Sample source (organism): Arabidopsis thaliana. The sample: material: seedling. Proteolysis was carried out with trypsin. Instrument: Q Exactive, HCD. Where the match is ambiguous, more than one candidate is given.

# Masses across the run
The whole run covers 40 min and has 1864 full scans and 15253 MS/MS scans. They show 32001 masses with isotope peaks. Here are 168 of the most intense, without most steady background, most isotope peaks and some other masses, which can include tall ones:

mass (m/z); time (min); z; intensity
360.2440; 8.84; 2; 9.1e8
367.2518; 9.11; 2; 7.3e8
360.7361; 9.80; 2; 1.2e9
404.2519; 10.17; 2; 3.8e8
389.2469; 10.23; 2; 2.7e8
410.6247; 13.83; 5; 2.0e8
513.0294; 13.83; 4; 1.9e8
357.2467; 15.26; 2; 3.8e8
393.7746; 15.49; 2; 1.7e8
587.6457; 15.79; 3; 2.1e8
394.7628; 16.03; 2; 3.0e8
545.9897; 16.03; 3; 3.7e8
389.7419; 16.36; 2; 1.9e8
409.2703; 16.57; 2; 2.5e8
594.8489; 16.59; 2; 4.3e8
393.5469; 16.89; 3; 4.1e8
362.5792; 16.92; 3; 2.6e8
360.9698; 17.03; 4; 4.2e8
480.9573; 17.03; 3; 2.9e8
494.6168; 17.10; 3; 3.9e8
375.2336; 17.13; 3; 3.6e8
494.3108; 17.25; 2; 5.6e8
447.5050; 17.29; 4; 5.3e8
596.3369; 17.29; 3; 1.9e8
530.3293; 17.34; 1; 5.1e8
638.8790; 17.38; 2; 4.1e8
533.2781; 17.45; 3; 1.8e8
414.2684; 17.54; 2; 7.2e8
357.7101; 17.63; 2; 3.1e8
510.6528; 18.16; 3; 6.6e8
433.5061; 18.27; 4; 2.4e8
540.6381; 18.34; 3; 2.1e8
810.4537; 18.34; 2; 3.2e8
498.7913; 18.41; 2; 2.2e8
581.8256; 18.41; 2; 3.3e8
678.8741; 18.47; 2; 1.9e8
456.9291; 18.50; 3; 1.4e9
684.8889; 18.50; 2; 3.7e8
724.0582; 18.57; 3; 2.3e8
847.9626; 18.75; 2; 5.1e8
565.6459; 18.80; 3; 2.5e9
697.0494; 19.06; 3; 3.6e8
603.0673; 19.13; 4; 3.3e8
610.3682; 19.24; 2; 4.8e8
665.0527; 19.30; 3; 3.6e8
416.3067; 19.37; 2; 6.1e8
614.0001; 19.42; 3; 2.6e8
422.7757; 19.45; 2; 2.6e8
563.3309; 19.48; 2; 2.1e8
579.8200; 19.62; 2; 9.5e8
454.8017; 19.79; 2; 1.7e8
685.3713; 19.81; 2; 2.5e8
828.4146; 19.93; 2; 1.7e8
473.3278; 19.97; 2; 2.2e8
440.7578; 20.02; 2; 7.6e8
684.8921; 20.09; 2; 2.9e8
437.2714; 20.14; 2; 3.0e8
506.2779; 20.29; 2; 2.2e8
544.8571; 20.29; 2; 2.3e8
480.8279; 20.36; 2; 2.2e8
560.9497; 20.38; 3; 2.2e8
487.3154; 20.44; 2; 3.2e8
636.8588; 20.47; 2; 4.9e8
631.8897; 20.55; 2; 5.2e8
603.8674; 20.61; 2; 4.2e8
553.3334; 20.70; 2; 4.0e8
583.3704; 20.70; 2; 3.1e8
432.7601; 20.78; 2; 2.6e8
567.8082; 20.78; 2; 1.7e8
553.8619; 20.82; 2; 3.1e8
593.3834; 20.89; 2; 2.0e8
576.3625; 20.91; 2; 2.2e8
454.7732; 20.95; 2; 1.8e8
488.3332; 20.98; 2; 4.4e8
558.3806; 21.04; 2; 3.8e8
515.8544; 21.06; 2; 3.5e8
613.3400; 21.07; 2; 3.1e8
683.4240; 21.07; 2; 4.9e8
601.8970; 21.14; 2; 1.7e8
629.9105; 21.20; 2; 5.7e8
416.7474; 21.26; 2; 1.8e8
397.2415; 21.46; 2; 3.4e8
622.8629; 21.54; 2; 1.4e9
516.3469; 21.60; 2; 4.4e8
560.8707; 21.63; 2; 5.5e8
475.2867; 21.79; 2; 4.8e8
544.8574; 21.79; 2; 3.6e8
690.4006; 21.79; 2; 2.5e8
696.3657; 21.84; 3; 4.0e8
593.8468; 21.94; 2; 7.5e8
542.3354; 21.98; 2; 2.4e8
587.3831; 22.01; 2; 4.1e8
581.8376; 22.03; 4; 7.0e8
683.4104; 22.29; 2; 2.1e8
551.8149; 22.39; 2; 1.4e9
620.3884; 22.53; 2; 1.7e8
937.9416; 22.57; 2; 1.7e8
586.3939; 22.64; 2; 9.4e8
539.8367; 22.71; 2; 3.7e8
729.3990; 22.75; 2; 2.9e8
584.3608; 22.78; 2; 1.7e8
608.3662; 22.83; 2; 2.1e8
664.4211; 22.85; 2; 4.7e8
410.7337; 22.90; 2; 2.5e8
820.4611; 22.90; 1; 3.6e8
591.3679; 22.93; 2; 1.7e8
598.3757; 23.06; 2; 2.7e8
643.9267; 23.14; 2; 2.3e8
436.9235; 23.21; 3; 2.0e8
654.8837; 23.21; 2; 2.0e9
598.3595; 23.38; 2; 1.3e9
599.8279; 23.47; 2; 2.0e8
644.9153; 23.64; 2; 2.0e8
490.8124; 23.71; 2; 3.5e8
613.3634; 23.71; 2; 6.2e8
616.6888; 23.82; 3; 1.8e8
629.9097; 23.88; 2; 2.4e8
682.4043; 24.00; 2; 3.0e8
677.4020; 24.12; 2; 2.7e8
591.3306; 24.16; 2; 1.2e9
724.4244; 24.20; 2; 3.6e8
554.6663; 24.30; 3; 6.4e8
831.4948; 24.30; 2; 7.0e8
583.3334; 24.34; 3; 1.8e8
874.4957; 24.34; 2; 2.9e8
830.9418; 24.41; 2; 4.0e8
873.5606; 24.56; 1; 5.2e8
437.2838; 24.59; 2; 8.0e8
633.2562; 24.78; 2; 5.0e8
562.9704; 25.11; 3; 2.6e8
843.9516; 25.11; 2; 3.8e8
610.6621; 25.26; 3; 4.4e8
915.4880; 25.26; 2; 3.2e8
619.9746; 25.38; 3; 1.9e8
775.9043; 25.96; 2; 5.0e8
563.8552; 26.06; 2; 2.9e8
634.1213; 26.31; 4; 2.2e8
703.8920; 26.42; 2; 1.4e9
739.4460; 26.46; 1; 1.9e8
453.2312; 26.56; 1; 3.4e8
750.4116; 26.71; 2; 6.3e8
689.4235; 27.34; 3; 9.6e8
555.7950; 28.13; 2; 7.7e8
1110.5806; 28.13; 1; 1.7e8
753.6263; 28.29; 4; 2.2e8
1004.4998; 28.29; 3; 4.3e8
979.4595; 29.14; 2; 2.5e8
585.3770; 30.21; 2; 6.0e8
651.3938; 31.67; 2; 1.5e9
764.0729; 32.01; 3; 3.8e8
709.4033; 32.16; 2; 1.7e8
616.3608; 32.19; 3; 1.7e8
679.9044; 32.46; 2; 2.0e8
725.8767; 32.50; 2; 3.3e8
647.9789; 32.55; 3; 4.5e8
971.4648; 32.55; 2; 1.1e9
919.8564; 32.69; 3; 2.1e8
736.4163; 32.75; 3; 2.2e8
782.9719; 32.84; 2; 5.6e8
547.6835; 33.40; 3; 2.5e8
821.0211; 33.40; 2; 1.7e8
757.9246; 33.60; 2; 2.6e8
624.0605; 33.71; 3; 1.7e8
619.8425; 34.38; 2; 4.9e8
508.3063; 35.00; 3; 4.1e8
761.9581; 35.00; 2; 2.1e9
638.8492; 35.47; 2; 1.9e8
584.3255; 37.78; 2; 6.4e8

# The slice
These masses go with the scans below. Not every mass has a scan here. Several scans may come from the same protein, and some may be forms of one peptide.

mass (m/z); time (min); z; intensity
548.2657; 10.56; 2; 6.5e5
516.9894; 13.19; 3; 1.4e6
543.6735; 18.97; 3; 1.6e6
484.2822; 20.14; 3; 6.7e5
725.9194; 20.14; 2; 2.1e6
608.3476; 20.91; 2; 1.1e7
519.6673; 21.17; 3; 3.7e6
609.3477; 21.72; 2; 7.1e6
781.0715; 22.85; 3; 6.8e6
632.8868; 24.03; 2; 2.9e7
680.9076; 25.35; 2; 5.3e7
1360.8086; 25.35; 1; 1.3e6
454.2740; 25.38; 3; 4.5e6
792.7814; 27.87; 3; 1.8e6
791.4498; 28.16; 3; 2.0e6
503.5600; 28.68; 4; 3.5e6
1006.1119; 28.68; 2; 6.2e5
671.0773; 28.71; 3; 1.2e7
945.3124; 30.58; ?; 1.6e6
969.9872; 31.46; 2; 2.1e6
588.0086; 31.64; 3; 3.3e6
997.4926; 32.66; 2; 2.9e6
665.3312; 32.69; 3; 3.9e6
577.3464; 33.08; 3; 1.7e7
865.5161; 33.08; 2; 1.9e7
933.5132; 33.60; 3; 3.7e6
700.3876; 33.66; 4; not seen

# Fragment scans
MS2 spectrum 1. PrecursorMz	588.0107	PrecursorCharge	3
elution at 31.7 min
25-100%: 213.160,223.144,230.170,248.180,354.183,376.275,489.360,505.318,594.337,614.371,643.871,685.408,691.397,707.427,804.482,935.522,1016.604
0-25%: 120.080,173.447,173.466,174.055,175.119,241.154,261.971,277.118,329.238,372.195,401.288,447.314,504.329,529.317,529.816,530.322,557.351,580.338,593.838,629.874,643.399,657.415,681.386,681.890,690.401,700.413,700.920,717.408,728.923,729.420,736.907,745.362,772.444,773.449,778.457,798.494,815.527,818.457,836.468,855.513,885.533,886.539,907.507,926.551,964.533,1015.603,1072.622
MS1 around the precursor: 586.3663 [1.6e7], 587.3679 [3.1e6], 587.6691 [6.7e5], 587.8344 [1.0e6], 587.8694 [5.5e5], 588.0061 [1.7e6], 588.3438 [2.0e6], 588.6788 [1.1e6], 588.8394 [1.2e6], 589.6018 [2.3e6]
Peak annotations:
y1	376.28
y2	489.36
y3	707.43
y4	836.47
y5	907.51
y6	964.53
b1	329.24
b3	557.35
b4	614.37
b5	685.41
b6	798.49
b7	855.51
b8	926.55
y3-NH3	690.40
y4-H2O	818.46
y9-H2O++	594.34
a5	657.42
tag ion	230.17
Sequence: (+229.16)-VIDGAIGAEW(+31.99)LK(+229.16)
How sure: 90%

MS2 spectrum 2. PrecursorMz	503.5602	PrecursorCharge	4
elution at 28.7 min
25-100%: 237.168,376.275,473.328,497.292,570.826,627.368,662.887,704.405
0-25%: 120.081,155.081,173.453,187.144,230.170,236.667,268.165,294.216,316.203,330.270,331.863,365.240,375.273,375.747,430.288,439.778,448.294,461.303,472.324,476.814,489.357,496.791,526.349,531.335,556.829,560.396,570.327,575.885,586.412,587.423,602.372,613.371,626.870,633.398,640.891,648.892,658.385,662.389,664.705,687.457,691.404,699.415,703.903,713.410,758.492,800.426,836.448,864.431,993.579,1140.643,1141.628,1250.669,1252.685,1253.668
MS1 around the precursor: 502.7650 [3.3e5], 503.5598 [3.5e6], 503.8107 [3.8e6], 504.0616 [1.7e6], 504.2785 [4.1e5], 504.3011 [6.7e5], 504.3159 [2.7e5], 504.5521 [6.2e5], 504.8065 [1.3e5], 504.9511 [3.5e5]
Peak annotations:
y1	376.28
y2	473.33
y2++	237.17
y3	586.41
y4	687.46
y5	758.49
b1	587.42
b1++	294.22
b2++	375.75
b3++	439.78
b4	993.58
b4++	497.29
b5	1140.64
b5++	570.83
b6++	627.37
b7++	662.89
b8++	713.41
y10-H2O++	703.90
b8-H2O++	704.41
immonium F	120.08
tag ion	230.17
Sequence: (+229.16)-K(+229.16)YQDFIATLPK(+229.16)
How sure: 99%

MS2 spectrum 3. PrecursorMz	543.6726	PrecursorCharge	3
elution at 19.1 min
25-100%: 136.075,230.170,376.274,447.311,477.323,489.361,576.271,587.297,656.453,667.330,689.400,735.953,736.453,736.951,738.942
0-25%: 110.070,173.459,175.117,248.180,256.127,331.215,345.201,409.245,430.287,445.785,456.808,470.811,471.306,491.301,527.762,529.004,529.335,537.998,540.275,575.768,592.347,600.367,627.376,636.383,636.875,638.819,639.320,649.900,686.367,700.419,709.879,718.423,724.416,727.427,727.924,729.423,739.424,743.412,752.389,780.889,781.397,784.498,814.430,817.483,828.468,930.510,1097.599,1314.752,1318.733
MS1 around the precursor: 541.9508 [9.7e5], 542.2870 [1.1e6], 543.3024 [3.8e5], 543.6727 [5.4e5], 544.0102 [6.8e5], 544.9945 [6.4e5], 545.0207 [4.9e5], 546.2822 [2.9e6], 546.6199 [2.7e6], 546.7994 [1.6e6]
Peak annotations:
y1	376.27
y2	491.30
y3	592.35
y4	689.40
y4++	345.20
y8++	600.37
y9++	649.90
b1	331.22
b2	430.29
b4	656.45
b5	784.50
b6++	470.81
b9++	627.38
y5-NH3	828.47
prec-NH3+++	538.00
tag ion	230.17
Sequence: (+229.16)-TVLLQRPTDK(+229.16)
How sure: 99%

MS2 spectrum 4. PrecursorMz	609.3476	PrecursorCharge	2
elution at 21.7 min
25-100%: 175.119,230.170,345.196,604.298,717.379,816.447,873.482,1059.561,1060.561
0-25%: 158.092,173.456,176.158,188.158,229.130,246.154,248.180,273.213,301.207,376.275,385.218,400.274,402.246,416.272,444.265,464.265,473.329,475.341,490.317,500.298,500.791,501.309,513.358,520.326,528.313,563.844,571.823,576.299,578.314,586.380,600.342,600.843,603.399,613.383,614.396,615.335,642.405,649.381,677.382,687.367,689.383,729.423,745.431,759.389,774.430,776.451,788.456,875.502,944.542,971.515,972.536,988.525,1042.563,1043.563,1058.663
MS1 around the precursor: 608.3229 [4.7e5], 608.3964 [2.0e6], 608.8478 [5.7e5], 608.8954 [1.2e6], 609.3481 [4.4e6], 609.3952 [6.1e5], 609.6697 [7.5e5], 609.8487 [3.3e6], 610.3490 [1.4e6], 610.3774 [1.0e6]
Peak annotations:
y1	175.12
y2	246.15
y4	402.25
y5	501.31
y6	614.40
y7	774.43
b1	345.20
b2	444.27
b3	604.30
b4	717.38
b5	816.45
b7	972.54
b8	1043.56
y1-NH3	158.09
y2-NH3	229.13
y4-NH3	385.22
a2	416.27
a3	576.30
a4	689.38
a5	788.46
a7	944.54
prec-H2O++	600.34
tag ion	230.17
prec-H2O++ M+1	600.84
Sequence: (+229.16)-DVC(+57.02)IVGVAR
How sure: 99%

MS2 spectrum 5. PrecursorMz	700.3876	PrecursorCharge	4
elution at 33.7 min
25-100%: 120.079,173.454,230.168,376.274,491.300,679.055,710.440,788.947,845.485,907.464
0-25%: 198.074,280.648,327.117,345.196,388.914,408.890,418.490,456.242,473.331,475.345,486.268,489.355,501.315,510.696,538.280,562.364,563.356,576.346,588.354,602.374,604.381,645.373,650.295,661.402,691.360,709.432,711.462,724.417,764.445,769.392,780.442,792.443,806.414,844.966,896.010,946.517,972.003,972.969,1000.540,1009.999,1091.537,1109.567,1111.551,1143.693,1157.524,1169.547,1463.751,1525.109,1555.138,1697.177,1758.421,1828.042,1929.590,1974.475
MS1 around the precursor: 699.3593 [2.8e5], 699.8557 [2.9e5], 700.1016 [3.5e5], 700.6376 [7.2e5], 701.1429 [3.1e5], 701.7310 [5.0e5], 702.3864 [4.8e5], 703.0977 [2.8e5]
Peak annotations:
y1	376.27
y2	491.30
y3	604.38
y8++	724.42
y9++	788.95
y10++	845.49
y11++	896.01
y12++	946.52
b3	501.32
b4	588.35
b5	645.37
b6	792.44
b7	907.46
b9	1109.57
y9-NH3++	780.44
b9-H2O	1091.54
a3	473.33
a6	764.45
immonium F	120.08
tag ion	230.17
Sequence: (+229.16)-SALSGFDTTIEEDEK(+229.16)LLDK(+229.16)
How sure: 99%

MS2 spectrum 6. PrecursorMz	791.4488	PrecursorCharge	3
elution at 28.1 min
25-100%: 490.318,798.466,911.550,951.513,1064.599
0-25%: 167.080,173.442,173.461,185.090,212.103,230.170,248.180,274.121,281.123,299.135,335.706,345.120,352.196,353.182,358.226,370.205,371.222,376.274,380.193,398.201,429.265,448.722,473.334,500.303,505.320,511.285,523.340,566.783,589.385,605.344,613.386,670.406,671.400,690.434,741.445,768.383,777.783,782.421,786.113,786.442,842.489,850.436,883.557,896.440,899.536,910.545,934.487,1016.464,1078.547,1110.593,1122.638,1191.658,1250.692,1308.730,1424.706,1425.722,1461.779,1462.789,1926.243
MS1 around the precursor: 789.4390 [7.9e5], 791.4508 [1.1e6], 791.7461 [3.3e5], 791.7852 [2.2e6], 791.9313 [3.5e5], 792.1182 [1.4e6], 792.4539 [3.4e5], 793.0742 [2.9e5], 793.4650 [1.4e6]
Peak annotations:
y1	376.27
y2	490.32
y3	589.39
y4	690.43
y6	951.51
y7	1064.60
y9	1250.69
y11	1461.78
b1	358.23
b2	429.27
b3	500.30
b4	613.39
b5	670.41
b6	741.45
b7	798.47
b8	911.55
b10	1122.64
y6-NH3	934.49
b11-H2O	1191.66
a8	883.56
int PN	212.10
int IC(+57.02)	274.12
int PNS-H2O	281.12
int PNS	299.14
int PNSV	398.20
int PNSVI	511.29
tag ion	230.17
y11 M+1	1462.79
Sequence: (+229.16)-QAALGAGIPNSVIC(+57.02)TTVNK(+229.16)
How sure: 99%

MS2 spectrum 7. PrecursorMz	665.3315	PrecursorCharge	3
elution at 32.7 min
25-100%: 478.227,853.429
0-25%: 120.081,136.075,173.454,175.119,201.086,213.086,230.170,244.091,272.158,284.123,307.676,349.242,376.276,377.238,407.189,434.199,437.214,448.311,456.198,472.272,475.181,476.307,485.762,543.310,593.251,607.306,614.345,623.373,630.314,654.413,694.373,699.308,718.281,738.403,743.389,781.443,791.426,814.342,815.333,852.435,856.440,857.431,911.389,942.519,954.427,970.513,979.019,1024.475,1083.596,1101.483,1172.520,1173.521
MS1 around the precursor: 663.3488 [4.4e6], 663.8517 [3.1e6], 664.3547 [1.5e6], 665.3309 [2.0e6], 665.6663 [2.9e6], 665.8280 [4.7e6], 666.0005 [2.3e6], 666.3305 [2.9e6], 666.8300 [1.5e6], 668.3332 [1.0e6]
Peak annotations:
y1	175.12
y3	437.21
y5	699.31
y6	814.34
y7	911.39
y7++	456.20
y8	1024.48
b2	472.27
b3	543.31
b4	614.35
b5	743.39
b6	857.43
b7	970.51
b8	1083.60
a7	942.52
int PDFD	475.18
immonium F	120.08
tag ion	230.17
Sequence: (+229.16)-NQAAENLLPDFDFDR
How sure: 99%

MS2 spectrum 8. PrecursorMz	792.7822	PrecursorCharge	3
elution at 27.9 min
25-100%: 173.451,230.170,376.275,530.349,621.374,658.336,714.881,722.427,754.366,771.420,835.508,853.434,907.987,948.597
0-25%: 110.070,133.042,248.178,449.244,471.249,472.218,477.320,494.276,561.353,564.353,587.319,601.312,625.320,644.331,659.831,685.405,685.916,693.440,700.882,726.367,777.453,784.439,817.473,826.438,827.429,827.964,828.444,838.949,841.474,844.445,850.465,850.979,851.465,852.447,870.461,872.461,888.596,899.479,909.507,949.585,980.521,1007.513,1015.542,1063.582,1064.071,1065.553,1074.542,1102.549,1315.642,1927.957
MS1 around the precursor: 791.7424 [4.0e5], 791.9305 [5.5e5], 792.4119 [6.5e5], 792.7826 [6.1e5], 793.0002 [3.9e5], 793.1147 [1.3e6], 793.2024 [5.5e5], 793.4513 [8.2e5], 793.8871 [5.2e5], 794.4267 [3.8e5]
Peak annotations:
y1	376.28
y2	477.32
y3	564.35
y4	621.37
y5	722.43
y6	835.51
y7	948.60
y13++	817.47
b5	844.45
b6++	471.25
b8++	601.31
b9	1315.64
b9++	658.34
b10++	714.88
b11++	771.42
b12++	827.96
b4-NH3	726.37
b5-H2O	826.44
b5-NH3	827.43
int PPYN	472.22
tag ion	230.17
Sequence: (+229.16)-REPMTPPYNILITGSTK(+229.16)
How sure: 99%

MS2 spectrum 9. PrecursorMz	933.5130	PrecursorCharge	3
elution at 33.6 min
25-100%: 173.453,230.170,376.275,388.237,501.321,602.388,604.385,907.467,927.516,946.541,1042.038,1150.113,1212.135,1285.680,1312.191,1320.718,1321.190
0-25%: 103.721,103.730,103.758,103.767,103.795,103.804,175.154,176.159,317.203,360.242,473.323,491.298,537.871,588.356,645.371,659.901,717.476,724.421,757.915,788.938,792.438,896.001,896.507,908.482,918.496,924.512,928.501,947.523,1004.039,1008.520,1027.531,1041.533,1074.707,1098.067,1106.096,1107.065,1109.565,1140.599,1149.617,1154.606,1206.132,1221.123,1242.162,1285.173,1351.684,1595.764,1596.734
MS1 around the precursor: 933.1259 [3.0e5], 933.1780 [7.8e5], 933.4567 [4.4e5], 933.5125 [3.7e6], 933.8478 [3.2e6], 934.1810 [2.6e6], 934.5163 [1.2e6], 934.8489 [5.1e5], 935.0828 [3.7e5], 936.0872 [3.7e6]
Same neutral mass as scan 5, in a different charge state and at about the same time. Recurring here: that scan's b7, b9, y1, y2, y3, y8++, y9++ and y11++.
Peak annotations:
y1	376.28
y2	491.30
y3	604.39
y4	717.48
y5++	537.87
y6++	602.39
y7++	659.90
y8++	724.42
y9++	788.94
y11++	896.00
y12++	946.54
y13++	1004.04
y15++	1106.10
y16++	1149.62
y17++	1206.13
b1	317.20
b2	388.24
b3	501.32
b4	588.36
b5	645.37
b6	792.44
b7	907.47
b8	1008.52
b9	1109.57
b11	1351.68
b13	1595.76
b15++	1041.53
b16++	1098.07
b17++	1154.61
b18++	1212.14
y16-H2O++	1140.60
a2	360.24
a3	473.32
prec-H2O+++	927.52
tag ion	230.17
y11++ M+1	896.51
b15++ M+1	1042.04
Sequence: (+229.16)-SALSGFDTTIEEDEK(+229.16)LLDK(+229.16)
How sure: 99%

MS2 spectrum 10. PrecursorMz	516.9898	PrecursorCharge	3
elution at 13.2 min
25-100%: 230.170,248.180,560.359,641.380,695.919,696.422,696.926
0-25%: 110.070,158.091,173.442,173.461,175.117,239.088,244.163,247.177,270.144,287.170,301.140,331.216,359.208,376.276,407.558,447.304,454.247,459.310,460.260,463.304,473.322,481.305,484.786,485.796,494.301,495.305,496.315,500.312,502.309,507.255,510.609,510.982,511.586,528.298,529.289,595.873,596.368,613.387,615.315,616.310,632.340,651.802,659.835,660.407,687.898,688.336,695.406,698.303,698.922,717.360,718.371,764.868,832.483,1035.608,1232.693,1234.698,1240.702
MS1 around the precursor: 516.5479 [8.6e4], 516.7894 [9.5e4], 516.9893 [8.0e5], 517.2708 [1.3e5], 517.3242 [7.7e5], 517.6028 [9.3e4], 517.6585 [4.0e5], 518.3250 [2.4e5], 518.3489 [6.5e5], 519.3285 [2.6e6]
Peak annotations:
y1	376.28
y2	463.30
y3	560.36
y4++	459.31
y7++	595.87
b1	359.21
b2	460.26
b4	632.34
b5++	495.31
a1	331.22
prec-H2O+++	510.98
tag ion	230.17
Sequence: (+229.16)-ETTAK(+229.16)PSK(+229.16)
How sure: 90%

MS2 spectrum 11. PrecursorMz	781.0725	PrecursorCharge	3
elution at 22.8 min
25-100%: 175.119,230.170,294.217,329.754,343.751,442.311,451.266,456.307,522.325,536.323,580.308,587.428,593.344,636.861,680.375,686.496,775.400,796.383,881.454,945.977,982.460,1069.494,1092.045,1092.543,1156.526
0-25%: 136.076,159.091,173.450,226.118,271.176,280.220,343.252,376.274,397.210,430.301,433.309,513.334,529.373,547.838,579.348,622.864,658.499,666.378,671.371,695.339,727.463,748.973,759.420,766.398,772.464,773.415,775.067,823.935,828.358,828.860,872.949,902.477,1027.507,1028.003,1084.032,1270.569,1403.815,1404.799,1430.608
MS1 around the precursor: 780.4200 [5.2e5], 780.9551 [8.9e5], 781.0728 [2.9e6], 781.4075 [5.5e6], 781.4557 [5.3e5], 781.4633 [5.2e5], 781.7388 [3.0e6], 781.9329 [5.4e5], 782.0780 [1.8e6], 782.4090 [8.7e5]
Peak annotations:
y1	175.12
y3	451.27
y4	580.31
y5	695.34
y6	796.38
y7	982.46
y8	1069.49
y9	1156.53
y10	1270.57
y11	1430.61
y13++	828.36
b1	587.43
b1++	294.22
b2	686.50
b2++	343.75
b4++	456.31
b5++	536.32
b6++	593.34
b7++	636.86
b8++	680.38
b9++	773.42
b10++	823.94
b11++	881.45
b12++	945.98
b13++	1027.51
y2-NH3	271.18
b8-H2O++	671.37
a2	658.50
prec-H2O+++	775.07
prec-NH3+++	775.40
int PQ	226.12
immonium Y	136.08
immonium W	159.09
tag ion	230.17
y13++ M+1	828.86
b13++ M+1	1028.00
Sequence: (+229.16)-K(+229.16)VPQC(+57.02)NSSWTDEYIR
How sure: 99%

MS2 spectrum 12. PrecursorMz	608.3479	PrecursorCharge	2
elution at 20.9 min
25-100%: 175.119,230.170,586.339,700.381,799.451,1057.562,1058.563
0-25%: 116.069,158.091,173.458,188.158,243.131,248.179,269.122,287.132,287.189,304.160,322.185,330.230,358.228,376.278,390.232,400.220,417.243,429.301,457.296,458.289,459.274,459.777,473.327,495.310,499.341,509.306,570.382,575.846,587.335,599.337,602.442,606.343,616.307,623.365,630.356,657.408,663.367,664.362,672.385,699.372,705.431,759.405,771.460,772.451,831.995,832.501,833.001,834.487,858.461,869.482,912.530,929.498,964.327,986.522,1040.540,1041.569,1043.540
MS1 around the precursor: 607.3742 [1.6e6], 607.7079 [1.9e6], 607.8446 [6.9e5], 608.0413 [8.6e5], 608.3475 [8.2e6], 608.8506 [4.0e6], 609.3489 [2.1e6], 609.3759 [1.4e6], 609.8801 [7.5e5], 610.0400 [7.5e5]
Peak annotations:
y1	175.12
y2	304.16
y3	417.24
y5	630.36
y6	759.41
y7	858.46
y8	929.50
b1	287.19
b2	358.23
b3	457.30
b4	586.34
b5	700.38
b6	799.45
b7	912.53
b8	1041.57
y1-NH3	158.09
y2-NH3	287.13
y3-NH3	400.22
a2	330.23
a3	429.30
a5	672.39
prec-H2O++	599.34
int LE	243.13
tag ion	230.17
Sequence: (+229.16)-GAVENVLER
How sure: 99%

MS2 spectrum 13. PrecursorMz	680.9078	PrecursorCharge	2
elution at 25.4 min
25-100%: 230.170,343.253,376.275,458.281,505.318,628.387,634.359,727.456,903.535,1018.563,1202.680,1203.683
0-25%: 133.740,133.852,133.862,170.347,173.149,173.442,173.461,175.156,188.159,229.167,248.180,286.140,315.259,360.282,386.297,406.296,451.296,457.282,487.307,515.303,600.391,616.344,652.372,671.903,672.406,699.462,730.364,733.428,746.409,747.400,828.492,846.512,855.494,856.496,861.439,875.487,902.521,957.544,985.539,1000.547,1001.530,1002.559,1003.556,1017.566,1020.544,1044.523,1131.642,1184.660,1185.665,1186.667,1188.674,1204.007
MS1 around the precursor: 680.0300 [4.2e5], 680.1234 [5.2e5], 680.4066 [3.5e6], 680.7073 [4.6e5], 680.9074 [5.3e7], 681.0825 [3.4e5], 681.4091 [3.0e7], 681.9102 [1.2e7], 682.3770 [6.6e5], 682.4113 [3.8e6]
Peak annotations:
y1	376.28
y2	505.32
y3	634.36
y4	733.43
y5	846.51
y6	903.54
y7	1018.56
b1	343.25
b2	458.28
b3	515.30
b4	628.39
b5	727.46
b6	856.50
b7	985.54
y3-H2O	616.34
y7-H2O	1000.55
y7-NH3	1001.53
a1	315.26
a3	487.31
a4	600.39
a5	699.46
a7	957.54
prec-H2O++	671.90
int DGL	286.14
tag ion	230.17
prec-H2O++ M+1	672.41
Sequence: (+229.16)-IDGLVEEK(+229.16)
How sure: 99%

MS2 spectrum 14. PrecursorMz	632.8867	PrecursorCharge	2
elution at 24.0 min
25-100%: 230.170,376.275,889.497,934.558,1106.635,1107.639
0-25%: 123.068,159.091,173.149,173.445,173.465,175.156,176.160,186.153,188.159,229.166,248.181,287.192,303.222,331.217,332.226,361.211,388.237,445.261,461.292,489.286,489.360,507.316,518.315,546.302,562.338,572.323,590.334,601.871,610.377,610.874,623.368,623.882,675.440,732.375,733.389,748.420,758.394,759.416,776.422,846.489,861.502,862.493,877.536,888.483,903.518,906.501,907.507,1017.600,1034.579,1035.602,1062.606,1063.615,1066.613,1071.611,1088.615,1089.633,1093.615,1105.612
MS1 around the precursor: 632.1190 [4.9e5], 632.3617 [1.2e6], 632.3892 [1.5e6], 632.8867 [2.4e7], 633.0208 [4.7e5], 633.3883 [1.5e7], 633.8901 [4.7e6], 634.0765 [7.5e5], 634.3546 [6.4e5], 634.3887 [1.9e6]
Peak annotations:
y1	376.28
y2	489.36
y3	675.44
y5	877.54
y6	934.56
b1	331.22
b2	388.24
b3	489.29
b4	590.33
b5	776.42
b6	889.50
b4-H2O	572.32
b5-H2O	758.39
a1	303.22
a3	461.29
a4	562.34
a5	748.42
a6	861.50
prec-H2O++	623.88
immonium W	159.09
tag ion	230.17
Sequence: (+229.16)-TGTTWLK(+229.16)
How sure: 99%

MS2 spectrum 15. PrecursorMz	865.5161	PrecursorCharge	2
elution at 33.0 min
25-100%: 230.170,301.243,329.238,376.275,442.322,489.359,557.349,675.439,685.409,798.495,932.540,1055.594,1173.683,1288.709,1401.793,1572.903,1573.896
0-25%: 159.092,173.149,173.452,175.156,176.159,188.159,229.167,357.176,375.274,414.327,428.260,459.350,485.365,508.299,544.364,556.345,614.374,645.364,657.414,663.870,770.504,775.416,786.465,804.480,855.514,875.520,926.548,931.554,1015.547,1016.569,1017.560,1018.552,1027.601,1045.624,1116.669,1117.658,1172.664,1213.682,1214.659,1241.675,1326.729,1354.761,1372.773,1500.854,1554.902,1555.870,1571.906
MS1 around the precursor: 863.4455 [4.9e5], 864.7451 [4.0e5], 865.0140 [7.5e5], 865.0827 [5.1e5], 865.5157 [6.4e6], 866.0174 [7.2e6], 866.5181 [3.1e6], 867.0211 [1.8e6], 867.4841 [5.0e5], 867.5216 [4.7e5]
Relative to scan 1, this peptide measures about 31.99 Da lighter. The peaks in common include that scan's b3, b4, b5, b6, b7, b8, y1 and y2. Shifted by that mass: scan 1's y3 to 675.44, y4 to 804.48, y5 to 875.52, y6 to 932.54.
Peak annotations:
y1	376.28
y2	489.36
y3	675.44
y4	804.48
y5	875.52
y6	932.54
y7	1045.62
y8	1116.67
y9	1173.68
y10	1288.71
y11	1401.79
b1	329.24
b2	442.32
b3	557.35
b4	614.37
b5	685.41
b6	798.50
b7	855.51
b8	926.55
b9	1055.59
b10	1241.68
b11	1354.76
y4-H2O	786.47
a1	301.24
a2	414.33
a5	657.41
a9	1027.60
a10	1213.68
int IDGA	357.18
immonium W	159.09
tag ion	230.17
Sequence: (+229.16)-VIDGAIGAEWLK(+229.16)
How sure: 99%

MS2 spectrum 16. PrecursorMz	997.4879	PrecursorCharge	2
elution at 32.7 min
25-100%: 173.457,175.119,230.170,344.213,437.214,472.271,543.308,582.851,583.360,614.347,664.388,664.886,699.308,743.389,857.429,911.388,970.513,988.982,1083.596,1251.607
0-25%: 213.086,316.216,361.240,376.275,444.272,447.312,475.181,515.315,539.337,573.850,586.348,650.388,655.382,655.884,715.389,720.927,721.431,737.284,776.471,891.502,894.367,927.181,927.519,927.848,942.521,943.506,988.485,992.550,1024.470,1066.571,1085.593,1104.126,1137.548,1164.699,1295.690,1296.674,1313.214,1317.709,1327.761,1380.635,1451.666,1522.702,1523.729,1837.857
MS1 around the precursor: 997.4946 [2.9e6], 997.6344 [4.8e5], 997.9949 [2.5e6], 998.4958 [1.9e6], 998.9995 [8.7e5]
The same neutral mass as scan 7, at another charge and at about the same time. The peaks in common include that scan's b6, b7, b8, y1, y3, y5, y7 and y8.
Peak annotations:
y1	175.12
y3	437.21
y5	699.31
y7	911.39
y8	1024.47
y9	1137.55
y10	1251.61
y11	1380.64
y12	1451.67
y13	1522.70
b1	344.21
b2	472.27
b3	543.31
b4	614.35
b5	743.39
b6	857.43
b7	970.51
b8	1083.60
y7-NH3	894.37
b8-NH3	1066.57
a1	316.22
a2	444.27
a3	515.32
a4	586.35
a5	715.39
a7	942.52
prec-H2O++	988.49
prec-NH3++	988.98
int PD	213.09
int PDFD	475.18
tag ion	230.17
Sequence: (+229.16)-NQAAENLLPDFDFDR
How sure: 90%

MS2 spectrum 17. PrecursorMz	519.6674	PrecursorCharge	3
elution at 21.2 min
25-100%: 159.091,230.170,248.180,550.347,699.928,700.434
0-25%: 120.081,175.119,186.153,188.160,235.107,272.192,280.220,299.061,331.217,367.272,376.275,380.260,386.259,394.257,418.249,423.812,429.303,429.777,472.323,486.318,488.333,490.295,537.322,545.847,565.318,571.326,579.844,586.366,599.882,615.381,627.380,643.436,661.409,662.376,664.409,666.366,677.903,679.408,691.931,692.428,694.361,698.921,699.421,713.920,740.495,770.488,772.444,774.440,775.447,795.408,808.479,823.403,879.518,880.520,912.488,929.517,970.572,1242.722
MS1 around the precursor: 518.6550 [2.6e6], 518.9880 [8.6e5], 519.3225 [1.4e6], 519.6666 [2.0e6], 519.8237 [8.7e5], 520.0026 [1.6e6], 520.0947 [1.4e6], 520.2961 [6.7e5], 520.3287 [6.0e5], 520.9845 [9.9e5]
Peak annotations:
y1	175.12
y5	586.37
y7	770.49
y9	970.57
b3++	394.26
b4++	429.78
b5++	486.32
b6++	550.35
b7++	599.88
tag ion	230.17
Sequence: (+229.16)-K(+229.16)AEAIQVLAR
How sure: 99%

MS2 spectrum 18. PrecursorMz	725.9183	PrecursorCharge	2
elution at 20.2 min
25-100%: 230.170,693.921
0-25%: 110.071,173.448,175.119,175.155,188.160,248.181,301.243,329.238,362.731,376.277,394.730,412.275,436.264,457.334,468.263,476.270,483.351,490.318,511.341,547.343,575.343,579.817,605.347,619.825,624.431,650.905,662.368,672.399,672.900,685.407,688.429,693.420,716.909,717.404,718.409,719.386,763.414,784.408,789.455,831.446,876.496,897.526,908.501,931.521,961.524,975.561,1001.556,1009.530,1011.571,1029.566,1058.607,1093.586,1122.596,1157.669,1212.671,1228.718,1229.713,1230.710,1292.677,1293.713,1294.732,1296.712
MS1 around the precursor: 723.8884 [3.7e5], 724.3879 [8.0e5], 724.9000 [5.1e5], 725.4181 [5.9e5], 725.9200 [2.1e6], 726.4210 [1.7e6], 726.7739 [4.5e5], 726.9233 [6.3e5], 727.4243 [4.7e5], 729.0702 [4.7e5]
Peak annotations:
y1	376.28
y2	490.32
y3	605.35
y4	662.37
y5	763.41
y6	876.50
y7	975.56
y8	1122.60
b1	329.24
b2	476.27
b3	575.34
b4	688.43
b7	961.52
y8-CH4SO	1058.61
b2-CH4SO	412.28
b3-CH4SO	511.34
b4-CH4SO	624.43
b7-CH4SO	897.53
b8-CH4SO	1011.57
a1	301.24
a3	547.34
prec-CH4SO++	693.92
prec-H2O++	716.91
prec-NH3++	717.40
tag ion	230.17
Sequence: (+229.16)-VM(+15.99)VITGDNK(+229.16)
How sure: 99%

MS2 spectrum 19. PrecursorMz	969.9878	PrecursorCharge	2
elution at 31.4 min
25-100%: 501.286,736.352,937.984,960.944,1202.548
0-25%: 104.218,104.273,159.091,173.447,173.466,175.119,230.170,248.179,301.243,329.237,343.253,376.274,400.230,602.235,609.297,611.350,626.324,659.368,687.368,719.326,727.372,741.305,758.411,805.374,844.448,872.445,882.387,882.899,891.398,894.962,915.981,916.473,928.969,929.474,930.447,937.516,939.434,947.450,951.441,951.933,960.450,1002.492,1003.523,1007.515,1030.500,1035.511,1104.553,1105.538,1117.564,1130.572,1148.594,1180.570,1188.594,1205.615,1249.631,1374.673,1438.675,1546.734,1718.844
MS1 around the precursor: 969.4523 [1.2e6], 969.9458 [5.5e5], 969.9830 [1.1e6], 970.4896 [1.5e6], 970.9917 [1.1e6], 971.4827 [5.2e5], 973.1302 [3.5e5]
Peak annotations:
y1	175.12
y12	1438.68
b1	329.24
b3	501.29
b4	687.37
b5	758.41
b6	872.45
b7	1035.51
b8	1148.59
b9	1249.63
y4-CH4SO	400.23
y6-CH4SO	626.32
y7-CH4SO	727.37
y9-CH4SO	1003.52
y10-CH4SO	1117.56
y11-CH4SO	1188.59
y12-CH4SO	1374.67
y14-CH4SO	1546.73
b8-H2O	1130.57
a1	301.24
a4	659.37
a6	844.45
a7	1007.52
prec-CH4SO++	937.98
immonium W	159.09
tag ion	230.17
Sequence: (+229.16)-VGDWANYLTPEM(+15.99)AAR
How sure: 90%

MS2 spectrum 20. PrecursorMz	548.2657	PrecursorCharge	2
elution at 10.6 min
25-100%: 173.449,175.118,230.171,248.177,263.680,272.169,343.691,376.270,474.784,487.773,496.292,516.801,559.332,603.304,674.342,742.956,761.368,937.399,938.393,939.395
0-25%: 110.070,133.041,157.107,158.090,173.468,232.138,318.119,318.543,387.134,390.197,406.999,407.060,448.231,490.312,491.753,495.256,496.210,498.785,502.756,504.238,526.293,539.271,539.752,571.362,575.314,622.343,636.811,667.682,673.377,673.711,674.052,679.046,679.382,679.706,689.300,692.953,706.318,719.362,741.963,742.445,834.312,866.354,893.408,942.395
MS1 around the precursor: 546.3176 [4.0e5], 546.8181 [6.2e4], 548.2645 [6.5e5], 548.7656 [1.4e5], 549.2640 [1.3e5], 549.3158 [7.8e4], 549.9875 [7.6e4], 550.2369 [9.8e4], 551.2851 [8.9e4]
Peak annotations:
y1	175.12
y6	706.32
b1	390.20
b2	504.24
b3	603.30
b4	674.34
b5	761.37
y1-H2O	157.11
y1-NH3	158.09
y2-NH3	318.12
y6-NH3	689.30
a3	575.31
prec-NH3++	539.75
immonium C(cam)	133.04
Sequence: (+229.16)-C(+57.02)NVASC(+57.02)R
How sure: 98%

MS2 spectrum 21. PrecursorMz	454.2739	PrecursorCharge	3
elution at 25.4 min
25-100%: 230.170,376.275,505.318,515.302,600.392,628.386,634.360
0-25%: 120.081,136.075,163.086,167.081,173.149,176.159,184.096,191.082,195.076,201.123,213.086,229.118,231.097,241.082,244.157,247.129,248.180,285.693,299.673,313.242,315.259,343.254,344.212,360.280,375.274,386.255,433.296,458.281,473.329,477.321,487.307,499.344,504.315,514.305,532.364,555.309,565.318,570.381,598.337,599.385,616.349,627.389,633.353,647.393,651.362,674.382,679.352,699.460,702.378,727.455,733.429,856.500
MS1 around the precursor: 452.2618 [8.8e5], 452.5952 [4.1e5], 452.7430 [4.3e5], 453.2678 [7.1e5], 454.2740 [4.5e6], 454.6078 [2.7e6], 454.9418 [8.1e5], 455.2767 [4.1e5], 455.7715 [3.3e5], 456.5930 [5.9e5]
The same neutral mass as scan 13, at another charge and at about the same time. The peaks in common include that scan's b3, b4, b5, b6, y1, y2, y3 and y4.
Peak annotations:
y1	376.28
y2	505.32
y3	634.36
y4	733.43
b1	343.25
b2	458.28
b3	515.30
b4	628.39
b5	727.46
b6	856.50
y2-H2O++	244.16
y3-H2O	616.35
a1	315.26
a3	487.31
a4	600.39
a5	699.46
int VE-CO	201.12
int VE	229.12
tag ion	230.17
Sequence: (+229.16)-IDGLVEEK(+229.16)
How sure: 99%

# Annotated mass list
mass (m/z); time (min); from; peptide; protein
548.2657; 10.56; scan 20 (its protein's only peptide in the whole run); (+229.16)-C(+57.02)NVASC(+57.02)R; UPF1 (rests on one peptide)
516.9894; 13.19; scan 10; (+229.16)-ETTAK(+229.16)PSK(+229.16); At3g13930
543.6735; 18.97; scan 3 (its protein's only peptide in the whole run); (+229.16)-TVLLQRPTDK(+229.16); LUC7RL (rests on one peptide)
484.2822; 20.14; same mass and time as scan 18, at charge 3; (+229.16)-VM(+15.99)VITGDNK(+229.16); ECA4 (or a close relative)
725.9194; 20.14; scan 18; (+229.16)-VM(+15.99)VITGDNK(+229.16); ECA4 (or a close relative)
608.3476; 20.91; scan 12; (+229.16)-GAVENVLER; ECA4 (or a close relative)
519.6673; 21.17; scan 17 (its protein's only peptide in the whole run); (+229.16)-K(+229.16)AEAIQVLAR; INT1 (rests on one peptide)
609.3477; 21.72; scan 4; (+229.16)-DVC(+57.02)IVGVAR; ACCT2
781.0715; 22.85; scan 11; (+229.16)-K(+229.16)VPQC(+57.02)NSSWTDEYIR; At3g13930
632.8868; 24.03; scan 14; (+229.16)-TGTTWLK(+229.16); SOT16 (or a close relative)
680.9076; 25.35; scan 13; (+229.16)-IDGLVEEK(+229.16); SOT16
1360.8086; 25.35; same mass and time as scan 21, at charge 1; (+229.16)-IDGLVEEK(+229.16); SOT16
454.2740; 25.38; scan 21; (+229.16)-IDGLVEEK(+229.16); SOT16
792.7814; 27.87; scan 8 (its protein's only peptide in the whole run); (+229.16)-REPMTPPYNILITGSTK(+229.16); NOL (rests on one peptide)
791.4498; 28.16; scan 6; (+229.16)-QAALGAGIPNSVIC(+57.02)TTVNK(+229.16); ACCT2
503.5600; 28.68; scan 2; (+229.16)-K(+229.16)YQDFIATLPK(+229.16); SOT16
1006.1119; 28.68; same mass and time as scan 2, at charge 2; (+229.16)-K(+229.16)YQDFIATLPK(+229.16); SOT16
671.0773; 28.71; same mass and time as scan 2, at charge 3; (+229.16)-K(+229.16)YQDFIATLPK(+229.16); SOT16
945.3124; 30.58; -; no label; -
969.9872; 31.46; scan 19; (+229.16)-VGDWANYLTPEM(+15.99)AAR; SOT16
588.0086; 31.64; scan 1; (+229.16)-VIDGAIGAEW(+31.99)LK(+229.16); At3g13930
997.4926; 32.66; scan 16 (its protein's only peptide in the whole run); (+229.16)-NQAAENLLPDFDFDR; BPG2 (rests on one peptide)
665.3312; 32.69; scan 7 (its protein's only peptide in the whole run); (+229.16)-NQAAENLLPDFDFDR; BPG2 (rests on one peptide)
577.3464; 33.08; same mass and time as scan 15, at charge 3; (+229.16)-VIDGAIGAEWLK(+229.16); At3g13930
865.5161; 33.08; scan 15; (+229.16)-VIDGAIGAEWLK(+229.16); At3g13930
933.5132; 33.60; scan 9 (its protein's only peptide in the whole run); (+229.16)-SALSGFDTTIEEDEK(+229.16)LLDK(+229.16); LSMT-L (rests on one peptide)
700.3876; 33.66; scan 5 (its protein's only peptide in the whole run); (+229.16)-SALSGFDTTIEEDEK(+229.16)LLDK(+229.16); LSMT-L (rests on one peptide)

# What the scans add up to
- Scans 1, 10, 11 and 15: 3 peptides of Dihydrolipoyllysine-residue acetyltransferase component 2 of pyruvate dehydrogenase complex, mitochondrial (At3g13930, Q8RWN9). These scans cover residues 291-298, 381-395 and 514-525 of its 539 residues.
- Scans 2, 13, 14, 19 and 21: 4 peptides of Cytosolic sulfotransferase 16 (SOT16, Q9C9D0). These scans cover residues 24-34, 82-88 and 305-327 of its 338 residues. 1 of the peptides could also come from a close relative.
- Scans 4 and 6: 2 peptides of Acetyl-CoA acetyltransferase 2 (ACCT2, Q8S4Y1). These scans cover residues 12-20 and 77-95 of its 403 residues.
- Scans 12 and 18: 2 peptides of Calcium-transporting ATPase 4, endoplasmic reticulum-type (ECA4, Q9XES1). These scans cover residues 535-543 and 649-657 of its 1061 residues. Each could also come from a close relative.